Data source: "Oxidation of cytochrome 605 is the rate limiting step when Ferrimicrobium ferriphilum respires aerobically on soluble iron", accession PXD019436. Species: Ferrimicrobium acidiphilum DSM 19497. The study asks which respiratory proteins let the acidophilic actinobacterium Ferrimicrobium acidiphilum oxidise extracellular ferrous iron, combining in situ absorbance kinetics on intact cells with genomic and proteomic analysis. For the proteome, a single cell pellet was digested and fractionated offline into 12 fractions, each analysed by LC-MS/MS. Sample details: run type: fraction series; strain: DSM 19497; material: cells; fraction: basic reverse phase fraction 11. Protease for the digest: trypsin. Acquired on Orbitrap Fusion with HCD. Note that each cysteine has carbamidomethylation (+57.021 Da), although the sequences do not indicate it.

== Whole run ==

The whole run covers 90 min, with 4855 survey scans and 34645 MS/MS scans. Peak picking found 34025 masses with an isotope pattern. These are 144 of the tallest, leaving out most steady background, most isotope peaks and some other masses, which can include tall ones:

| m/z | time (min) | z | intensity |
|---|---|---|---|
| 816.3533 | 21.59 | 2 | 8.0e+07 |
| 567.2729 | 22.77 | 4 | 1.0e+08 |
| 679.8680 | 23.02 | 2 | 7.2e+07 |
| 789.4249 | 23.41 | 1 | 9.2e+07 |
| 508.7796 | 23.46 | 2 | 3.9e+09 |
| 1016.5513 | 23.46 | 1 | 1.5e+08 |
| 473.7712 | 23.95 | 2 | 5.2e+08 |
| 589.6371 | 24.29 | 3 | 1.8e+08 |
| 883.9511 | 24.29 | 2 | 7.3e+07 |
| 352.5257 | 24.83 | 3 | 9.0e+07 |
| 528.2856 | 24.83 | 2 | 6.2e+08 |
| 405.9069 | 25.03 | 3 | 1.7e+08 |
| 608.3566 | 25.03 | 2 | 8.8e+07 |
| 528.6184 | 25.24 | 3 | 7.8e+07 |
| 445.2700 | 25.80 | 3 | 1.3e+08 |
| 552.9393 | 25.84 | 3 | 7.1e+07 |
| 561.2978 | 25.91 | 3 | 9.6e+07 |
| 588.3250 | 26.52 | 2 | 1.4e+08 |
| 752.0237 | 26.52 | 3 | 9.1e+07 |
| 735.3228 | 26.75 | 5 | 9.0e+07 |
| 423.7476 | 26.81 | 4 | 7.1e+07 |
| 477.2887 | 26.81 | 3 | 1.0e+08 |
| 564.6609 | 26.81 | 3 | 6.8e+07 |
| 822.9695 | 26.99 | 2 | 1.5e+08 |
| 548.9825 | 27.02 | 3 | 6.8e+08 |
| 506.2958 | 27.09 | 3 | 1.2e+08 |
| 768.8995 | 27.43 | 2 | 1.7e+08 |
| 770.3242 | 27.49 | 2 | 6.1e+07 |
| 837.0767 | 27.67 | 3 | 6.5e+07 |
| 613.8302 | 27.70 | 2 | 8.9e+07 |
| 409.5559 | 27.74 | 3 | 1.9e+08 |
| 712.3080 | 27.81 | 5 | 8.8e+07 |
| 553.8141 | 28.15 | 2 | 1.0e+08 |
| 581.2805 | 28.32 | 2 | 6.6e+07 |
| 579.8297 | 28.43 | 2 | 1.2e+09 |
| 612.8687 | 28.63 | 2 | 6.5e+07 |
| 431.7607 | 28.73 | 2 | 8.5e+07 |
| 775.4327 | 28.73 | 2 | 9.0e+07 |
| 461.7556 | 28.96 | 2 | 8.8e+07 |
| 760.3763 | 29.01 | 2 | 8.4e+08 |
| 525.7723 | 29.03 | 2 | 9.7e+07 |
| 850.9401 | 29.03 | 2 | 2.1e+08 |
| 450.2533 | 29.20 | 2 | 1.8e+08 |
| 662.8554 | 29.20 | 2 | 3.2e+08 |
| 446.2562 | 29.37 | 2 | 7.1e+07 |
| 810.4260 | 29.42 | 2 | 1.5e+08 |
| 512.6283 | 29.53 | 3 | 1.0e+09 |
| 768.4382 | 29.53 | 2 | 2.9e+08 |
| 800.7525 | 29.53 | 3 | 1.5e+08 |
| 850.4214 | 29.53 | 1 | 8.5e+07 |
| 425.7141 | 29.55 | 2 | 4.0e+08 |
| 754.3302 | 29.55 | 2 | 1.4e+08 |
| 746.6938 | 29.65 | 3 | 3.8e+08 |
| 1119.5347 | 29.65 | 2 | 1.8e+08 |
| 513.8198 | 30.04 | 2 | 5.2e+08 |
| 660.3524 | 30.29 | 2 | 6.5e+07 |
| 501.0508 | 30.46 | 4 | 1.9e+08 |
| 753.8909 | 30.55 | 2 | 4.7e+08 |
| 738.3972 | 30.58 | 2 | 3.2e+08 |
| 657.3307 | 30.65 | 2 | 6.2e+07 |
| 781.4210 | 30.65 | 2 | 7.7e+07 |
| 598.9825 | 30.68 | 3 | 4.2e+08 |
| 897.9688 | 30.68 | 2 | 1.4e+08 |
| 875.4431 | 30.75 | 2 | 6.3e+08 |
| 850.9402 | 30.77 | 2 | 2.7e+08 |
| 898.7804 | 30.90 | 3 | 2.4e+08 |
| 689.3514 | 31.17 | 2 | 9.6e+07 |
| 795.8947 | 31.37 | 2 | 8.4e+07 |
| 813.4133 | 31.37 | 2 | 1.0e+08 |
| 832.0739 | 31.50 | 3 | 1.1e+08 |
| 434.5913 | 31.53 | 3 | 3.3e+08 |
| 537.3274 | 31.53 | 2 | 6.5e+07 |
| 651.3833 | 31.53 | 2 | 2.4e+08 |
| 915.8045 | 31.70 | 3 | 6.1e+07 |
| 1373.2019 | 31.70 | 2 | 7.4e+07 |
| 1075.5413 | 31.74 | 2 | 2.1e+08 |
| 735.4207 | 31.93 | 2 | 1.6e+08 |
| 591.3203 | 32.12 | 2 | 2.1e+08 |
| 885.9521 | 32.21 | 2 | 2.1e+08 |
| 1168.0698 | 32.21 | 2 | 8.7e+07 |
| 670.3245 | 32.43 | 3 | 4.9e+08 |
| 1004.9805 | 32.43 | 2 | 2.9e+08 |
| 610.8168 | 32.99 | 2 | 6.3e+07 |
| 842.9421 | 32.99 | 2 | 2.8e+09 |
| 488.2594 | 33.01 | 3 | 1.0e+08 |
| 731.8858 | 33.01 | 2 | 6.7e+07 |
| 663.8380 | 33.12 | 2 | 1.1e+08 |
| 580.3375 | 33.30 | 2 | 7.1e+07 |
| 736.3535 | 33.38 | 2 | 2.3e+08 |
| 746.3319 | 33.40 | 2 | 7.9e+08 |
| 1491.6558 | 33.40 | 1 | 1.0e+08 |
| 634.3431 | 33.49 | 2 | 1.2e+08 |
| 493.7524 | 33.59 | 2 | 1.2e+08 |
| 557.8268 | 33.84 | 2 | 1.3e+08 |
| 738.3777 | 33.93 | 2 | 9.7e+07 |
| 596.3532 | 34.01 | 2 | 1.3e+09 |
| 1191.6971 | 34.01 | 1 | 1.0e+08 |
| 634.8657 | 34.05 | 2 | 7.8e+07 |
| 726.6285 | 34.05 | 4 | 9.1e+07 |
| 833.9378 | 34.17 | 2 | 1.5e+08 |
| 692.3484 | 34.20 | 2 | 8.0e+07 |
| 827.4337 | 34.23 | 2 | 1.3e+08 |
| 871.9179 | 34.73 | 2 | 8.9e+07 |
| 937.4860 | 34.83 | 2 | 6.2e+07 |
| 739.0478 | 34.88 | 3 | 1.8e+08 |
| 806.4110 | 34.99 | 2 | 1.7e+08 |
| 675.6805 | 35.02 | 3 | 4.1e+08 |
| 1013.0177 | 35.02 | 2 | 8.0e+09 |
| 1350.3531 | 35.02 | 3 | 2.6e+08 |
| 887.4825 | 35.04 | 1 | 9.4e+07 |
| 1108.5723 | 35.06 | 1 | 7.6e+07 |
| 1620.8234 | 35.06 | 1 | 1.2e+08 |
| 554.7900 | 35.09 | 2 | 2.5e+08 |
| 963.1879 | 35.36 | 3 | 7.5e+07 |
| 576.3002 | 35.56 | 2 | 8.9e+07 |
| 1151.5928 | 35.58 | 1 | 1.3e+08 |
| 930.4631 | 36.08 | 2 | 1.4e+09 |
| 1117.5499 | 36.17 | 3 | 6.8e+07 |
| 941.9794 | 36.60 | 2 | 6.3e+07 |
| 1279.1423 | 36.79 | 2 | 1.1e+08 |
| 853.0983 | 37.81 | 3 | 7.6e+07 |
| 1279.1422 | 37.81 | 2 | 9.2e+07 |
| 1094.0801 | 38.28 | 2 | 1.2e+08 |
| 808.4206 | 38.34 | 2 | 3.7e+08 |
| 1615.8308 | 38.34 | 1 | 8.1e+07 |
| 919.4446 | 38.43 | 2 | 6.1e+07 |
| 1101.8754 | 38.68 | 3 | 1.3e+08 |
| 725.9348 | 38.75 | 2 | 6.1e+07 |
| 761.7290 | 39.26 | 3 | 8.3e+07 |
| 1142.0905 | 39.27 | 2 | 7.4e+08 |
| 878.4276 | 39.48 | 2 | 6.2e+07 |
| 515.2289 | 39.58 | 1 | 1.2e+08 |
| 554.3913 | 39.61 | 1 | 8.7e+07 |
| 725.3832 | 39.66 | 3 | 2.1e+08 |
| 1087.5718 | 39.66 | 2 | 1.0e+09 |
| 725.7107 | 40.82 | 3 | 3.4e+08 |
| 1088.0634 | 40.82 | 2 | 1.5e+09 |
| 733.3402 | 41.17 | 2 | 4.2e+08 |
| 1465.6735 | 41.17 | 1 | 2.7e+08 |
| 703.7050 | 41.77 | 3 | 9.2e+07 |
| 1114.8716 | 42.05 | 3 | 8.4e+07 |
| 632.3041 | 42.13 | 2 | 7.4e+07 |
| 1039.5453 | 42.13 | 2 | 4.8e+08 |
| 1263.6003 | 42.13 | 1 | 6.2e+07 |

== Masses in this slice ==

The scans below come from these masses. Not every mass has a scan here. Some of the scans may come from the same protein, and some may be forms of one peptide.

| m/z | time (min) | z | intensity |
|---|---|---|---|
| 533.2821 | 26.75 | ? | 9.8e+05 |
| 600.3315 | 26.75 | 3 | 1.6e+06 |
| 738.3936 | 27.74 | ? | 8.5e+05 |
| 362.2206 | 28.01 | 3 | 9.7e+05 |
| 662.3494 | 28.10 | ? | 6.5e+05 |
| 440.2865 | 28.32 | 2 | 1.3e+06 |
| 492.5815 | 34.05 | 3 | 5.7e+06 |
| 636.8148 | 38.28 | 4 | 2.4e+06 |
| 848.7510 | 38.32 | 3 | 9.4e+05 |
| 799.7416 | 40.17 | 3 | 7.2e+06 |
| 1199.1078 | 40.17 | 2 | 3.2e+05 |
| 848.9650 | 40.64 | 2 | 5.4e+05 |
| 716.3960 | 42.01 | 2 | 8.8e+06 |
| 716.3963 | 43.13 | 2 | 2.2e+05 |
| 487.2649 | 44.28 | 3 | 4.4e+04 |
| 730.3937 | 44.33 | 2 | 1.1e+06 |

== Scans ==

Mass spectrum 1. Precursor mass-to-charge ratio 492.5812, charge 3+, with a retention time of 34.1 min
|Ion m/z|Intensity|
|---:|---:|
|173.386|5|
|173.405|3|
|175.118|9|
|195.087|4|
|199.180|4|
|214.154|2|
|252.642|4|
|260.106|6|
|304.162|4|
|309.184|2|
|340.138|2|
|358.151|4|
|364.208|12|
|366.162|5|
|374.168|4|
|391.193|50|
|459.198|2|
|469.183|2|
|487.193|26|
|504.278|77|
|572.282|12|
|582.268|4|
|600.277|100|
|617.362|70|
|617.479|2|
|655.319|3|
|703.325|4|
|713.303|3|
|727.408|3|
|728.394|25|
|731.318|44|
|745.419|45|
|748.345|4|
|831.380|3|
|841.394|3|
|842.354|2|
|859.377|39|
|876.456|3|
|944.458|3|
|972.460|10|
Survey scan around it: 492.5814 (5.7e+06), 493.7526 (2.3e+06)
Peak identities:
- y1, 175.12
- y2, 304.16
- y3, 391.19
- y4, 504.28
- y4 2+, 252.64
- y5, 617.36
- y5 2+, 309.18
- y6, 745.42
- y7, 876.46
- b2, 195.09
- b3, 358.15
- b4, 487.19
- b5, 600.28
- b6, 731.32
- b6 2+, 366.16
- b7, 859.38
- b8, 972.46
- y3-NH3, 374.17
- y6-H2O, 727.41
- y6-NH3, 728.39
- y6-H2O 2+, 364.21
- b3-H2O, 340.14
- b4-H2O, 469.18
- b5-H2O, 582.27
- b6-H2O, 713.30
- b7-NH3, 842.35
- a4, 459.20
- a5, 572.28
- a6, 703.33
- a7, 831.38
- internal MQ, 260.11
Possible identities:
- HGYELMQLISER 99%

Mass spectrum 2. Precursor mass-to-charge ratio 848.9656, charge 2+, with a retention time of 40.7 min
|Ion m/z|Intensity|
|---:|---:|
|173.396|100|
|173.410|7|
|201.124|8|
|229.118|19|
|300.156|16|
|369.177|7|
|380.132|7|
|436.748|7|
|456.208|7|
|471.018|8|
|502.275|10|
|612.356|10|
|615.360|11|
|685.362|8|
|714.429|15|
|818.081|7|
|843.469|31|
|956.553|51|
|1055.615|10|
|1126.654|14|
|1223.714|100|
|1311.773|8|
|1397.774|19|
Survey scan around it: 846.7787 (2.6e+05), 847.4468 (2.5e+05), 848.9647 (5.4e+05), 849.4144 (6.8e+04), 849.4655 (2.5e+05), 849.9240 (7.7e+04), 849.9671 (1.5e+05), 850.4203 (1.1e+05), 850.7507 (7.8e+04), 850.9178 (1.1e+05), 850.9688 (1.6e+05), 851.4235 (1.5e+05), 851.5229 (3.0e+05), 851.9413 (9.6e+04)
Peak identities:
- y4, 502.28
- y5, 615.36
- y6, 714.43
- y7, 843.47
- y8, 956.55
- y9, 1055.62
- y10, 1126.65
- y11, 1223.71
- y11 2+, 612.36
- y13, 1397.77
- b2, 229.12
- b3, 300.16
- b4-H2O, 369.18
- b5-H2O, 456.21
- a2, 201.12
Possible identities:
- DLASSPAVLEVLQQAR 99%

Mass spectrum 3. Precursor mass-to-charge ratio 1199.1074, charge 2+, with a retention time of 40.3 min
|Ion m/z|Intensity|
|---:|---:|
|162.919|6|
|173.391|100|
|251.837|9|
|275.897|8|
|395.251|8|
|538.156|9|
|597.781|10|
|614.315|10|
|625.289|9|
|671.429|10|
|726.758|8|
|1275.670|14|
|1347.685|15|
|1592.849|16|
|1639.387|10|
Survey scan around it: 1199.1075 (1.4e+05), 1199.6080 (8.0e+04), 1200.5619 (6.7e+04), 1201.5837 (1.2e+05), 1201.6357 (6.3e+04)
Peak identities:
- y6, 671.43
- y12, 1275.67
- y15, 1592.85
Possible identities:
- YGLGADEVFVAAAFADEGPTIKR 60%

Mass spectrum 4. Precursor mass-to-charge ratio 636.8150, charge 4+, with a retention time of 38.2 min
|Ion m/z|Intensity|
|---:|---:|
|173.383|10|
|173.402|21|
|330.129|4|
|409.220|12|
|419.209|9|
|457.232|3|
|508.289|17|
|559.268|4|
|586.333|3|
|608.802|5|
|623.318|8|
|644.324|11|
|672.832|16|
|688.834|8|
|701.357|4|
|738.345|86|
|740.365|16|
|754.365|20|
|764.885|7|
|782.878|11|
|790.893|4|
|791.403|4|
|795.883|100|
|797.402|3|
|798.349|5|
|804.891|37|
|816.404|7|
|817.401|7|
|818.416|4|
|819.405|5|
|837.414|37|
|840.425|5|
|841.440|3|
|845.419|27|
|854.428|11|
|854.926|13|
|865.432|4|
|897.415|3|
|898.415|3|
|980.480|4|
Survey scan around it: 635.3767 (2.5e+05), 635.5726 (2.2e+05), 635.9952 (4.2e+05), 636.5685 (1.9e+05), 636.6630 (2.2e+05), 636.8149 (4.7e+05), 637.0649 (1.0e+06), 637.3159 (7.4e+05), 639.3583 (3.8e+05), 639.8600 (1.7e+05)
Peak identities:
- y3, 409.22
- y4, 508.29
- y5, 623.32
- y6, 738.35
- y7, 837.41
- y7 2+, 419.21
- b9, 980.48
- b10 2+, 559.27
- b11 2+, 608.80
- b12 2+, 644.32
- b13 2+, 672.83
- b14 2+, 754.37
- b15 2+, 804.89
- b16 2+, 854.43
- y7-H2O, 819.41
- b15-H2O 2+, 795.88
- b16-H2O 2+, 845.42
- internal VN[Deamidated]D, 330.13
- b16 2+ isotope, 854.93
Possible identities:
- DVSLEHALDHVAGYTVVN[Deamidated]DVSFR 99%

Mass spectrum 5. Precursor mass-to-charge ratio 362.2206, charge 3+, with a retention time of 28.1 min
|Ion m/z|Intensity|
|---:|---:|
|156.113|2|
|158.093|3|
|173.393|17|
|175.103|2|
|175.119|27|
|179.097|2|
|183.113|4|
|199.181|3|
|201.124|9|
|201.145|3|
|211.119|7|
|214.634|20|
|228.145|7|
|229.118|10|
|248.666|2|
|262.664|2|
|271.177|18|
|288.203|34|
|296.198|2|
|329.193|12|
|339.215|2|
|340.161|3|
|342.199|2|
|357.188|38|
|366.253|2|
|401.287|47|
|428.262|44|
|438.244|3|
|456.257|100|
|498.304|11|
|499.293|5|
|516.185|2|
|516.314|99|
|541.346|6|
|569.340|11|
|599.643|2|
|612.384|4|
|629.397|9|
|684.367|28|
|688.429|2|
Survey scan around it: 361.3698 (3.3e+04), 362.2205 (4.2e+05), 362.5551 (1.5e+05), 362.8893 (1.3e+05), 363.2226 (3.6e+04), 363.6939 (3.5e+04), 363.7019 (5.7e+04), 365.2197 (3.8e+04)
Peak identities:
- y1, 175.12
- y2, 288.20
- y3, 401.29
- y3 2+, 201.15
- y4, 516.31
- y5, 629.40
- b2, 228.15
- b3, 357.19
- b3 2+, 179.10
- b4, 456.26
- b5, 569.34
- b6, 684.37
- y1-NH3, 158.09
- y2-NH3, 271.18
- y4-H2O, 498.30
- y4-NH3, 499.29
- b2-NH3, 211.12
- b3-NH3, 340.16
- b4-H2O, 438.24
- a3, 329.19
- a4, 428.26
- a5, 541.35
- internal Q[Deamidated]V-CO, 201.12
- internal Q[Deamidated]V, 229.12
Possible identities:
- ARQ[Deamidated]VLDLIR 99%

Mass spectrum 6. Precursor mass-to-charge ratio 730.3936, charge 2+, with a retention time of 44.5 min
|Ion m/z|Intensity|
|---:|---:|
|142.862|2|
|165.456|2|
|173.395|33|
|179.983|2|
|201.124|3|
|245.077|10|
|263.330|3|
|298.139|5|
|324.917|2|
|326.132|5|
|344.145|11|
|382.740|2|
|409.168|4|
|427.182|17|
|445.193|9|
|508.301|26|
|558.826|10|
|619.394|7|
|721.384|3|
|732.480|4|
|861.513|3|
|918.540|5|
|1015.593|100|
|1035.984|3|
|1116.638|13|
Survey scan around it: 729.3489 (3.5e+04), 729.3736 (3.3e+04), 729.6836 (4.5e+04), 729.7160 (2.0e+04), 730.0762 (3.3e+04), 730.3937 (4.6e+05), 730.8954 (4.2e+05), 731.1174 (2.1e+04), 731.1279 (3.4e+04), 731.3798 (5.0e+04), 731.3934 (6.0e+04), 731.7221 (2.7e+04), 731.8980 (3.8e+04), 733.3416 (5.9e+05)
Peak identities:
- y5, 619.39
- y6, 732.48
- y7, 861.51
- y8, 918.54
- y9, 1015.59
- y9 2+, 508.30
- y10, 1116.64
- y10 2+, 558.83
- b2, 245.08
- b3, 344.15
- b4, 445.19
- b3-H2O, 326.13
- b4-H2O, 427.18
- p-H2O 2+, 721.38
- internal VT, 201.12
Possible identities:
- EDVTPGEIIAFLR 99%

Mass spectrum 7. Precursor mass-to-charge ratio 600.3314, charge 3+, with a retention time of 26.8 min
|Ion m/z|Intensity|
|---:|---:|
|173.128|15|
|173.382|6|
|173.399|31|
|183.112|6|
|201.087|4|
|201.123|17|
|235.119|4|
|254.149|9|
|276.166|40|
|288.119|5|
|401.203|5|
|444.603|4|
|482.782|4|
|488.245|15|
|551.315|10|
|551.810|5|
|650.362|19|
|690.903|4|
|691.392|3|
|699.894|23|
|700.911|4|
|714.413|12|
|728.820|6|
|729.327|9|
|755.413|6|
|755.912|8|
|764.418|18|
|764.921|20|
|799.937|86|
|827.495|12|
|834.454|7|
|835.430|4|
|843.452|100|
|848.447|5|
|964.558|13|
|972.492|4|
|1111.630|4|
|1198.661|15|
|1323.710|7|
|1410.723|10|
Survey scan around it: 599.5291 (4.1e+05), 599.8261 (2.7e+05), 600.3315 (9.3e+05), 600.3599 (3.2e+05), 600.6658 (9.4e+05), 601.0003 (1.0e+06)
Peak identities:
- y2, 276.17
- y4, 488.25
- y6, 714.41
- y7, 827.50
- y8, 964.56
- y8 2+, 482.78
- y9 2+, 551.32
- y11 2+, 650.36
- y12 2+, 699.89
- y13 2+, 764.42
- y14 2+, 799.94
- y15 2+, 843.45
- b2, 201.12
- b4, 401.20
- b8, 835.43
- b9, 972.49
- b11, 1198.66
- y13-H2O 2+, 755.41
- y15-H2O 2+, 834.45
- b2-H2O, 183.11
- b3-H2O, 254.15
- a2, 173.13
- internal AE, 201.09
- internal PH, 235.12
- internal SAE, 288.12
- y13-H2O 2+ isotope, 755.91
- y13 2+ isotope, 764.92
Possible identities:
- ISAEVTPHHLLLPDTR 99%

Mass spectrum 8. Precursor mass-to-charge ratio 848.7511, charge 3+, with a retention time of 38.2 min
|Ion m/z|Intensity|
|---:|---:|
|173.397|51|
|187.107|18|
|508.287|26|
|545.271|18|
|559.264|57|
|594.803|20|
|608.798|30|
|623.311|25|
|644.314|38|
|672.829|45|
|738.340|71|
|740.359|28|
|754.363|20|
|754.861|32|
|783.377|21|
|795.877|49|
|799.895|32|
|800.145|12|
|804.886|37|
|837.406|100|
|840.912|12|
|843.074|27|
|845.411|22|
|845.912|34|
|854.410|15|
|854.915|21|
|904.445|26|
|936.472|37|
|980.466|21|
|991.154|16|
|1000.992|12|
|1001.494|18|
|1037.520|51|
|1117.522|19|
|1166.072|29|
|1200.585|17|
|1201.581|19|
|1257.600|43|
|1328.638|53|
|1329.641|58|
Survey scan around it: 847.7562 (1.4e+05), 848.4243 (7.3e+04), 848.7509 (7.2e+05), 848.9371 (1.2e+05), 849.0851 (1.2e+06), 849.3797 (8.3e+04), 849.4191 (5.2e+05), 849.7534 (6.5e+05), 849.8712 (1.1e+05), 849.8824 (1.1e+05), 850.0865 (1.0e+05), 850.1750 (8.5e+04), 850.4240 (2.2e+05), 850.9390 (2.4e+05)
The same neutral mass as scan 4, in a different charge state and at about the same time. Shared peaks include that scan's b13 2+, b14 2+, b15 2+, b16 2+, y4, y5, y6 and y7.
Peak identities:
- y4, 508.29
- y5, 623.31
- y6, 738.34
- y7, 837.41
- y8, 936.47
- y9, 1037.52
- y10, 1200.59
- y11, 1257.60
- y12, 1328.64
- y18 2+, 1000.99
- b9, 980.47
- b10, 1117.52
- b10 2+, 559.26
- b11 2+, 608.80
- b12 2+, 644.31
- b13 2+, 672.83
- b14 2+, 754.36
- b15 2+, 804.89
- b16 2+, 854.41
- b15-H2O 2+, 795.88
- b16-H2O 2+, 845.41
- a2, 187.11
- p-NH3 3+, 843.07
- b14 2+ isotope, 754.86
- b16-H2O 2+ isotope, 845.91
- b16 2+ isotope, 854.92
- y18 2+ isotope, 1001.49
- y10 isotope, 1201.58
- y12 isotope, 1329.64
Possible identities:
- DVSLEHALDHVAGYTVVN[Deamidated]DVSFR 99%

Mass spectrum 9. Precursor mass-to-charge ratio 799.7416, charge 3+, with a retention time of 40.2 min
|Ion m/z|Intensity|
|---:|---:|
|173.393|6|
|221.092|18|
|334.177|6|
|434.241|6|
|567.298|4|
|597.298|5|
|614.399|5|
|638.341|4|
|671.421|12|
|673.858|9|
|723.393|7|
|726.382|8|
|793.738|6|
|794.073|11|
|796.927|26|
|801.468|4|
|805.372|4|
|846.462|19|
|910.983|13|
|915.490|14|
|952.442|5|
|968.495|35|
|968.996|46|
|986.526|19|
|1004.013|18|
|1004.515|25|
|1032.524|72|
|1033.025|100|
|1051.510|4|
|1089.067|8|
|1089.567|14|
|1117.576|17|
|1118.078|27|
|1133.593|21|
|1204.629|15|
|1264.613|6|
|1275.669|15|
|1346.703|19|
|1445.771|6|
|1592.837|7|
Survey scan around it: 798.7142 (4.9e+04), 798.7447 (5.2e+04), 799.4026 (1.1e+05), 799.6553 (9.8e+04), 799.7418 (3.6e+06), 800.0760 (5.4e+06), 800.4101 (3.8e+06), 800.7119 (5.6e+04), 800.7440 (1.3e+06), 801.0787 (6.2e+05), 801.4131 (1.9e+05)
Peak identities:
- y5, 614.40
- y6, 671.42
- y8, 915.49
- y9, 986.53
- y10, 1133.59
- y10 2+, 567.30
- y11, 1204.63
- y12, 1275.67
- y12 2+, 638.34
- y13, 1346.70
- y13 2+, 673.86
- y14, 1445.77
- y14 2+, 723.39
- y15, 1592.84
- y15 2+, 796.93
- y16 2+, 846.46
- y17 2+, 910.98
- y18 2+, 968.50
- y19 2+, 1004.01
- y20 2+, 1032.52
- y21 2+, 1089.07
- y21 3+, 726.38
- y22 2+, 1117.58
- b2, 221.09
- b3, 334.18
- b8, 805.37
- b9, 952.44
- b10, 1051.51
- b13, 1264.61
- p-H2O 3+, 793.74
- p-NH3 3+, 794.07
- y18 2+ isotope, 969.00
- y19 2+ isotope, 1004.52
- y20 2+ isotope, 1033.03
- y21 2+ isotope, 1089.57
- y22 2+ isotope, 1118.08
Possible identities:
- YGLGADEVFVAAAFADEGPTIKR 99%

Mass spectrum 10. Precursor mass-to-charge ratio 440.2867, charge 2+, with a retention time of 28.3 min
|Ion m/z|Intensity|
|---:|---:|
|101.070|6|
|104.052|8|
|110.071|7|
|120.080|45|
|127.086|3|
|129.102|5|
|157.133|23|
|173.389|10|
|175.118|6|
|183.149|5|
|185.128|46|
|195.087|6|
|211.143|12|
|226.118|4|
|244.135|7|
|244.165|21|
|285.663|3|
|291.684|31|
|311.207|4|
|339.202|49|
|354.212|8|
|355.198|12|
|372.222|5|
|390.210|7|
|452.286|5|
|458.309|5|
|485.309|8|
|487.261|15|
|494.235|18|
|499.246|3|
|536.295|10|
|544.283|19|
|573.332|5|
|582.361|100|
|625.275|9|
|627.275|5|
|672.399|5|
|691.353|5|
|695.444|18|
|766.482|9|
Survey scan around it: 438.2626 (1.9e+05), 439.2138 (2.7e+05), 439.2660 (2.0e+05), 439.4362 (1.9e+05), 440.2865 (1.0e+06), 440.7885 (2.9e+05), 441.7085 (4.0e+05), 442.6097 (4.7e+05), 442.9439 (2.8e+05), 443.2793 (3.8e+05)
Peak identities:
- y2, 244.17
- y3, 372.22
- y4, 485.31
- y5, 582.36
- y5 2+, 291.68
- y6, 695.44
- y7, 766.48
- b2, 185.13
- y1-H2O, 129.10
- y3-H2O, 354.21
- y3-NH3, 355.20
- a2, 157.13
- internal IP-CO, 183.15
- internal IP, 211.14
- internal QP, 226.12
- internal PLQ, 339.20
- internal IPLQ, 452.29
- imm. Q, 101.07
Possible identities:
- LAIPLQPK 99%
Apparently also in the isolation window: HGIADMFGPQSR, charge 3, m/z 439.21; its peaks: y1 175.12, b2 195.09, y3 390.21, y4 487.26, b5 494.24, y5 544.28, b6 625.28, y6 691.35

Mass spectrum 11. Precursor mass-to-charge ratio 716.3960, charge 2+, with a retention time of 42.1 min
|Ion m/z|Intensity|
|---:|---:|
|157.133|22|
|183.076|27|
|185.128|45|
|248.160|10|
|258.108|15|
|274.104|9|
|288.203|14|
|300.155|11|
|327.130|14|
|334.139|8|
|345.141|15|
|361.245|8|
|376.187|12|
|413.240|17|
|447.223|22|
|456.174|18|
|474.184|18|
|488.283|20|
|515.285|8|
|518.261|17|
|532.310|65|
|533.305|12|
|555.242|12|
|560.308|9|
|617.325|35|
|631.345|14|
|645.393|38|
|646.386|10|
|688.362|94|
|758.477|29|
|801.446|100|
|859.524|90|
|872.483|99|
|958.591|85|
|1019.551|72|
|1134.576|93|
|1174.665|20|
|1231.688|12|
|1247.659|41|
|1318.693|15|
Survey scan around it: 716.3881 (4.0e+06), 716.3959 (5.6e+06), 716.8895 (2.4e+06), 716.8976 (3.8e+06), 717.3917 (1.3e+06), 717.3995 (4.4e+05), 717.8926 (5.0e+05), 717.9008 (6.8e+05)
Peak identities:
- y2, 288.20
- y4, 488.28
- y5, 617.33
- y6, 688.36
- y7, 801.45
- y8, 872.48
- y9, 1019.55
- y10, 1134.58
- y11, 1247.66
- y12, 1318.69
- b2, 185.13
- b4, 413.24
- b5, 560.31
- b6, 631.35
- a2, 157.13
- a5, 532.31
- internal ALD, 300.16
- internal DFA, 334.14
- internal LDF, 376.19
- internal ALDF, 447.22
Possible identities:
- LALDFALAEAELR 99%

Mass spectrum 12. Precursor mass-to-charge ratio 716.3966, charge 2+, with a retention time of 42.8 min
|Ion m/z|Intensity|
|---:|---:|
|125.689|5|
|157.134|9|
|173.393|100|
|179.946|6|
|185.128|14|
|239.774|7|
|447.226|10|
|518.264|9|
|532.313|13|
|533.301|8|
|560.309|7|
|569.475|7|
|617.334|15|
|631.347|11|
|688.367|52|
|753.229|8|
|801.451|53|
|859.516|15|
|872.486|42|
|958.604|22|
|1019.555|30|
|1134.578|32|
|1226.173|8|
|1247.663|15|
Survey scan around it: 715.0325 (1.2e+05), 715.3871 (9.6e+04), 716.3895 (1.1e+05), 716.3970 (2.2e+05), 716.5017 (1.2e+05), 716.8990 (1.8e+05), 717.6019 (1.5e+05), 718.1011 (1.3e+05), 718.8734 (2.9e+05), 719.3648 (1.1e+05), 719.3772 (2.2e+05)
Same precursor as scan 11. Shared peaks include that scan's b6, y5, y6, y7, y8, y9, y10 and y11.
Peak identities:
- y5, 617.33
- y6, 688.37
- y7, 801.45
- y8, 872.49
- y9, 1019.56
- y10, 1134.58
- y11, 1247.66
- b2, 185.13
- b5, 560.31
- b6, 631.35
- a2, 157.13
- a5, 532.31
- internal ALDF, 447.23
Possible identities:
- LALDFALAEAELR 99%

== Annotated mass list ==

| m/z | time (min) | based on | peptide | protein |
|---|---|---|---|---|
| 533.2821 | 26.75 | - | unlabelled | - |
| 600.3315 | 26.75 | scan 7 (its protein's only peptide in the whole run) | ISAEVTPHHLLLPDTR | pyrC (rests on one peptide) |
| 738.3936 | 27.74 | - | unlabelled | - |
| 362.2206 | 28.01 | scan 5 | ARQ[Deamidated]VLDLIR | rplV |
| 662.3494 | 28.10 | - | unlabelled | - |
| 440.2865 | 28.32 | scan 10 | LAIPLQPK | Uncharacterized protein (A0A0D8FYK4) |
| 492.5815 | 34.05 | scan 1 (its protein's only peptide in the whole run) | HGYELMQLISER | yqjI (rests on one peptide) |
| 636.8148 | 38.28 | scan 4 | DVSLEHALDHVAGYTVVN[Deamidated]DVSFR | Ureidoglycolate lyase (A0A0D8FY25) |
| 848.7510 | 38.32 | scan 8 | DVSLEHALDHVAGYTVVN[Deamidated]DVSFR | Ureidoglycolate lyase (A0A0D8FY25) |
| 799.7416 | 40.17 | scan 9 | YGLGADEVFVAAAFADEGPTIKR | rplV |
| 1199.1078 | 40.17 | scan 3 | YGLGADEVFVAAAFADEGPTIKR (uncertain) | rplV, if the peptide is right |
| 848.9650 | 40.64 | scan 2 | DLASSPAVLEVLQQAR | Uncharacterized protein (A0A0D8FYK4) |
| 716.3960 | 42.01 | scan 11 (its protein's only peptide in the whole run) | LALDFALAEAELR | Universal stress proteinc (A0A0D8FUD6) (rests on one peptide) |
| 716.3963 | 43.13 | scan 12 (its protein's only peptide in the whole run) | LALDFALAEAELR | Universal stress proteinc (A0A0D8FUD6) (rests on one peptide) |
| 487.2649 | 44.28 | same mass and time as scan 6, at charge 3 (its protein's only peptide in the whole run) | EDVTPGEIIAFLR | lcfB3 (rests on one peptide) |
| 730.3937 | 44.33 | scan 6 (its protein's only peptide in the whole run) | EDVTPGEIIAFLR | lcfB3 (rests on one peptide) |

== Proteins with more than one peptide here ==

- Scans 2 and 10: 2 peptides of Uncharacterized protein (FEAC_09060, A0A0D8FYK4). These scans cover residues 74-81 and 115-130 of its 394 residues.
- Scans 5 and 9: 2 peptides of Large ribosomal subunit protein uL22 (rplV, A0A0D8FYR1). These scans cover residues 24-32 and 69-91 of its 262 residues. Scan 3 may belong here too.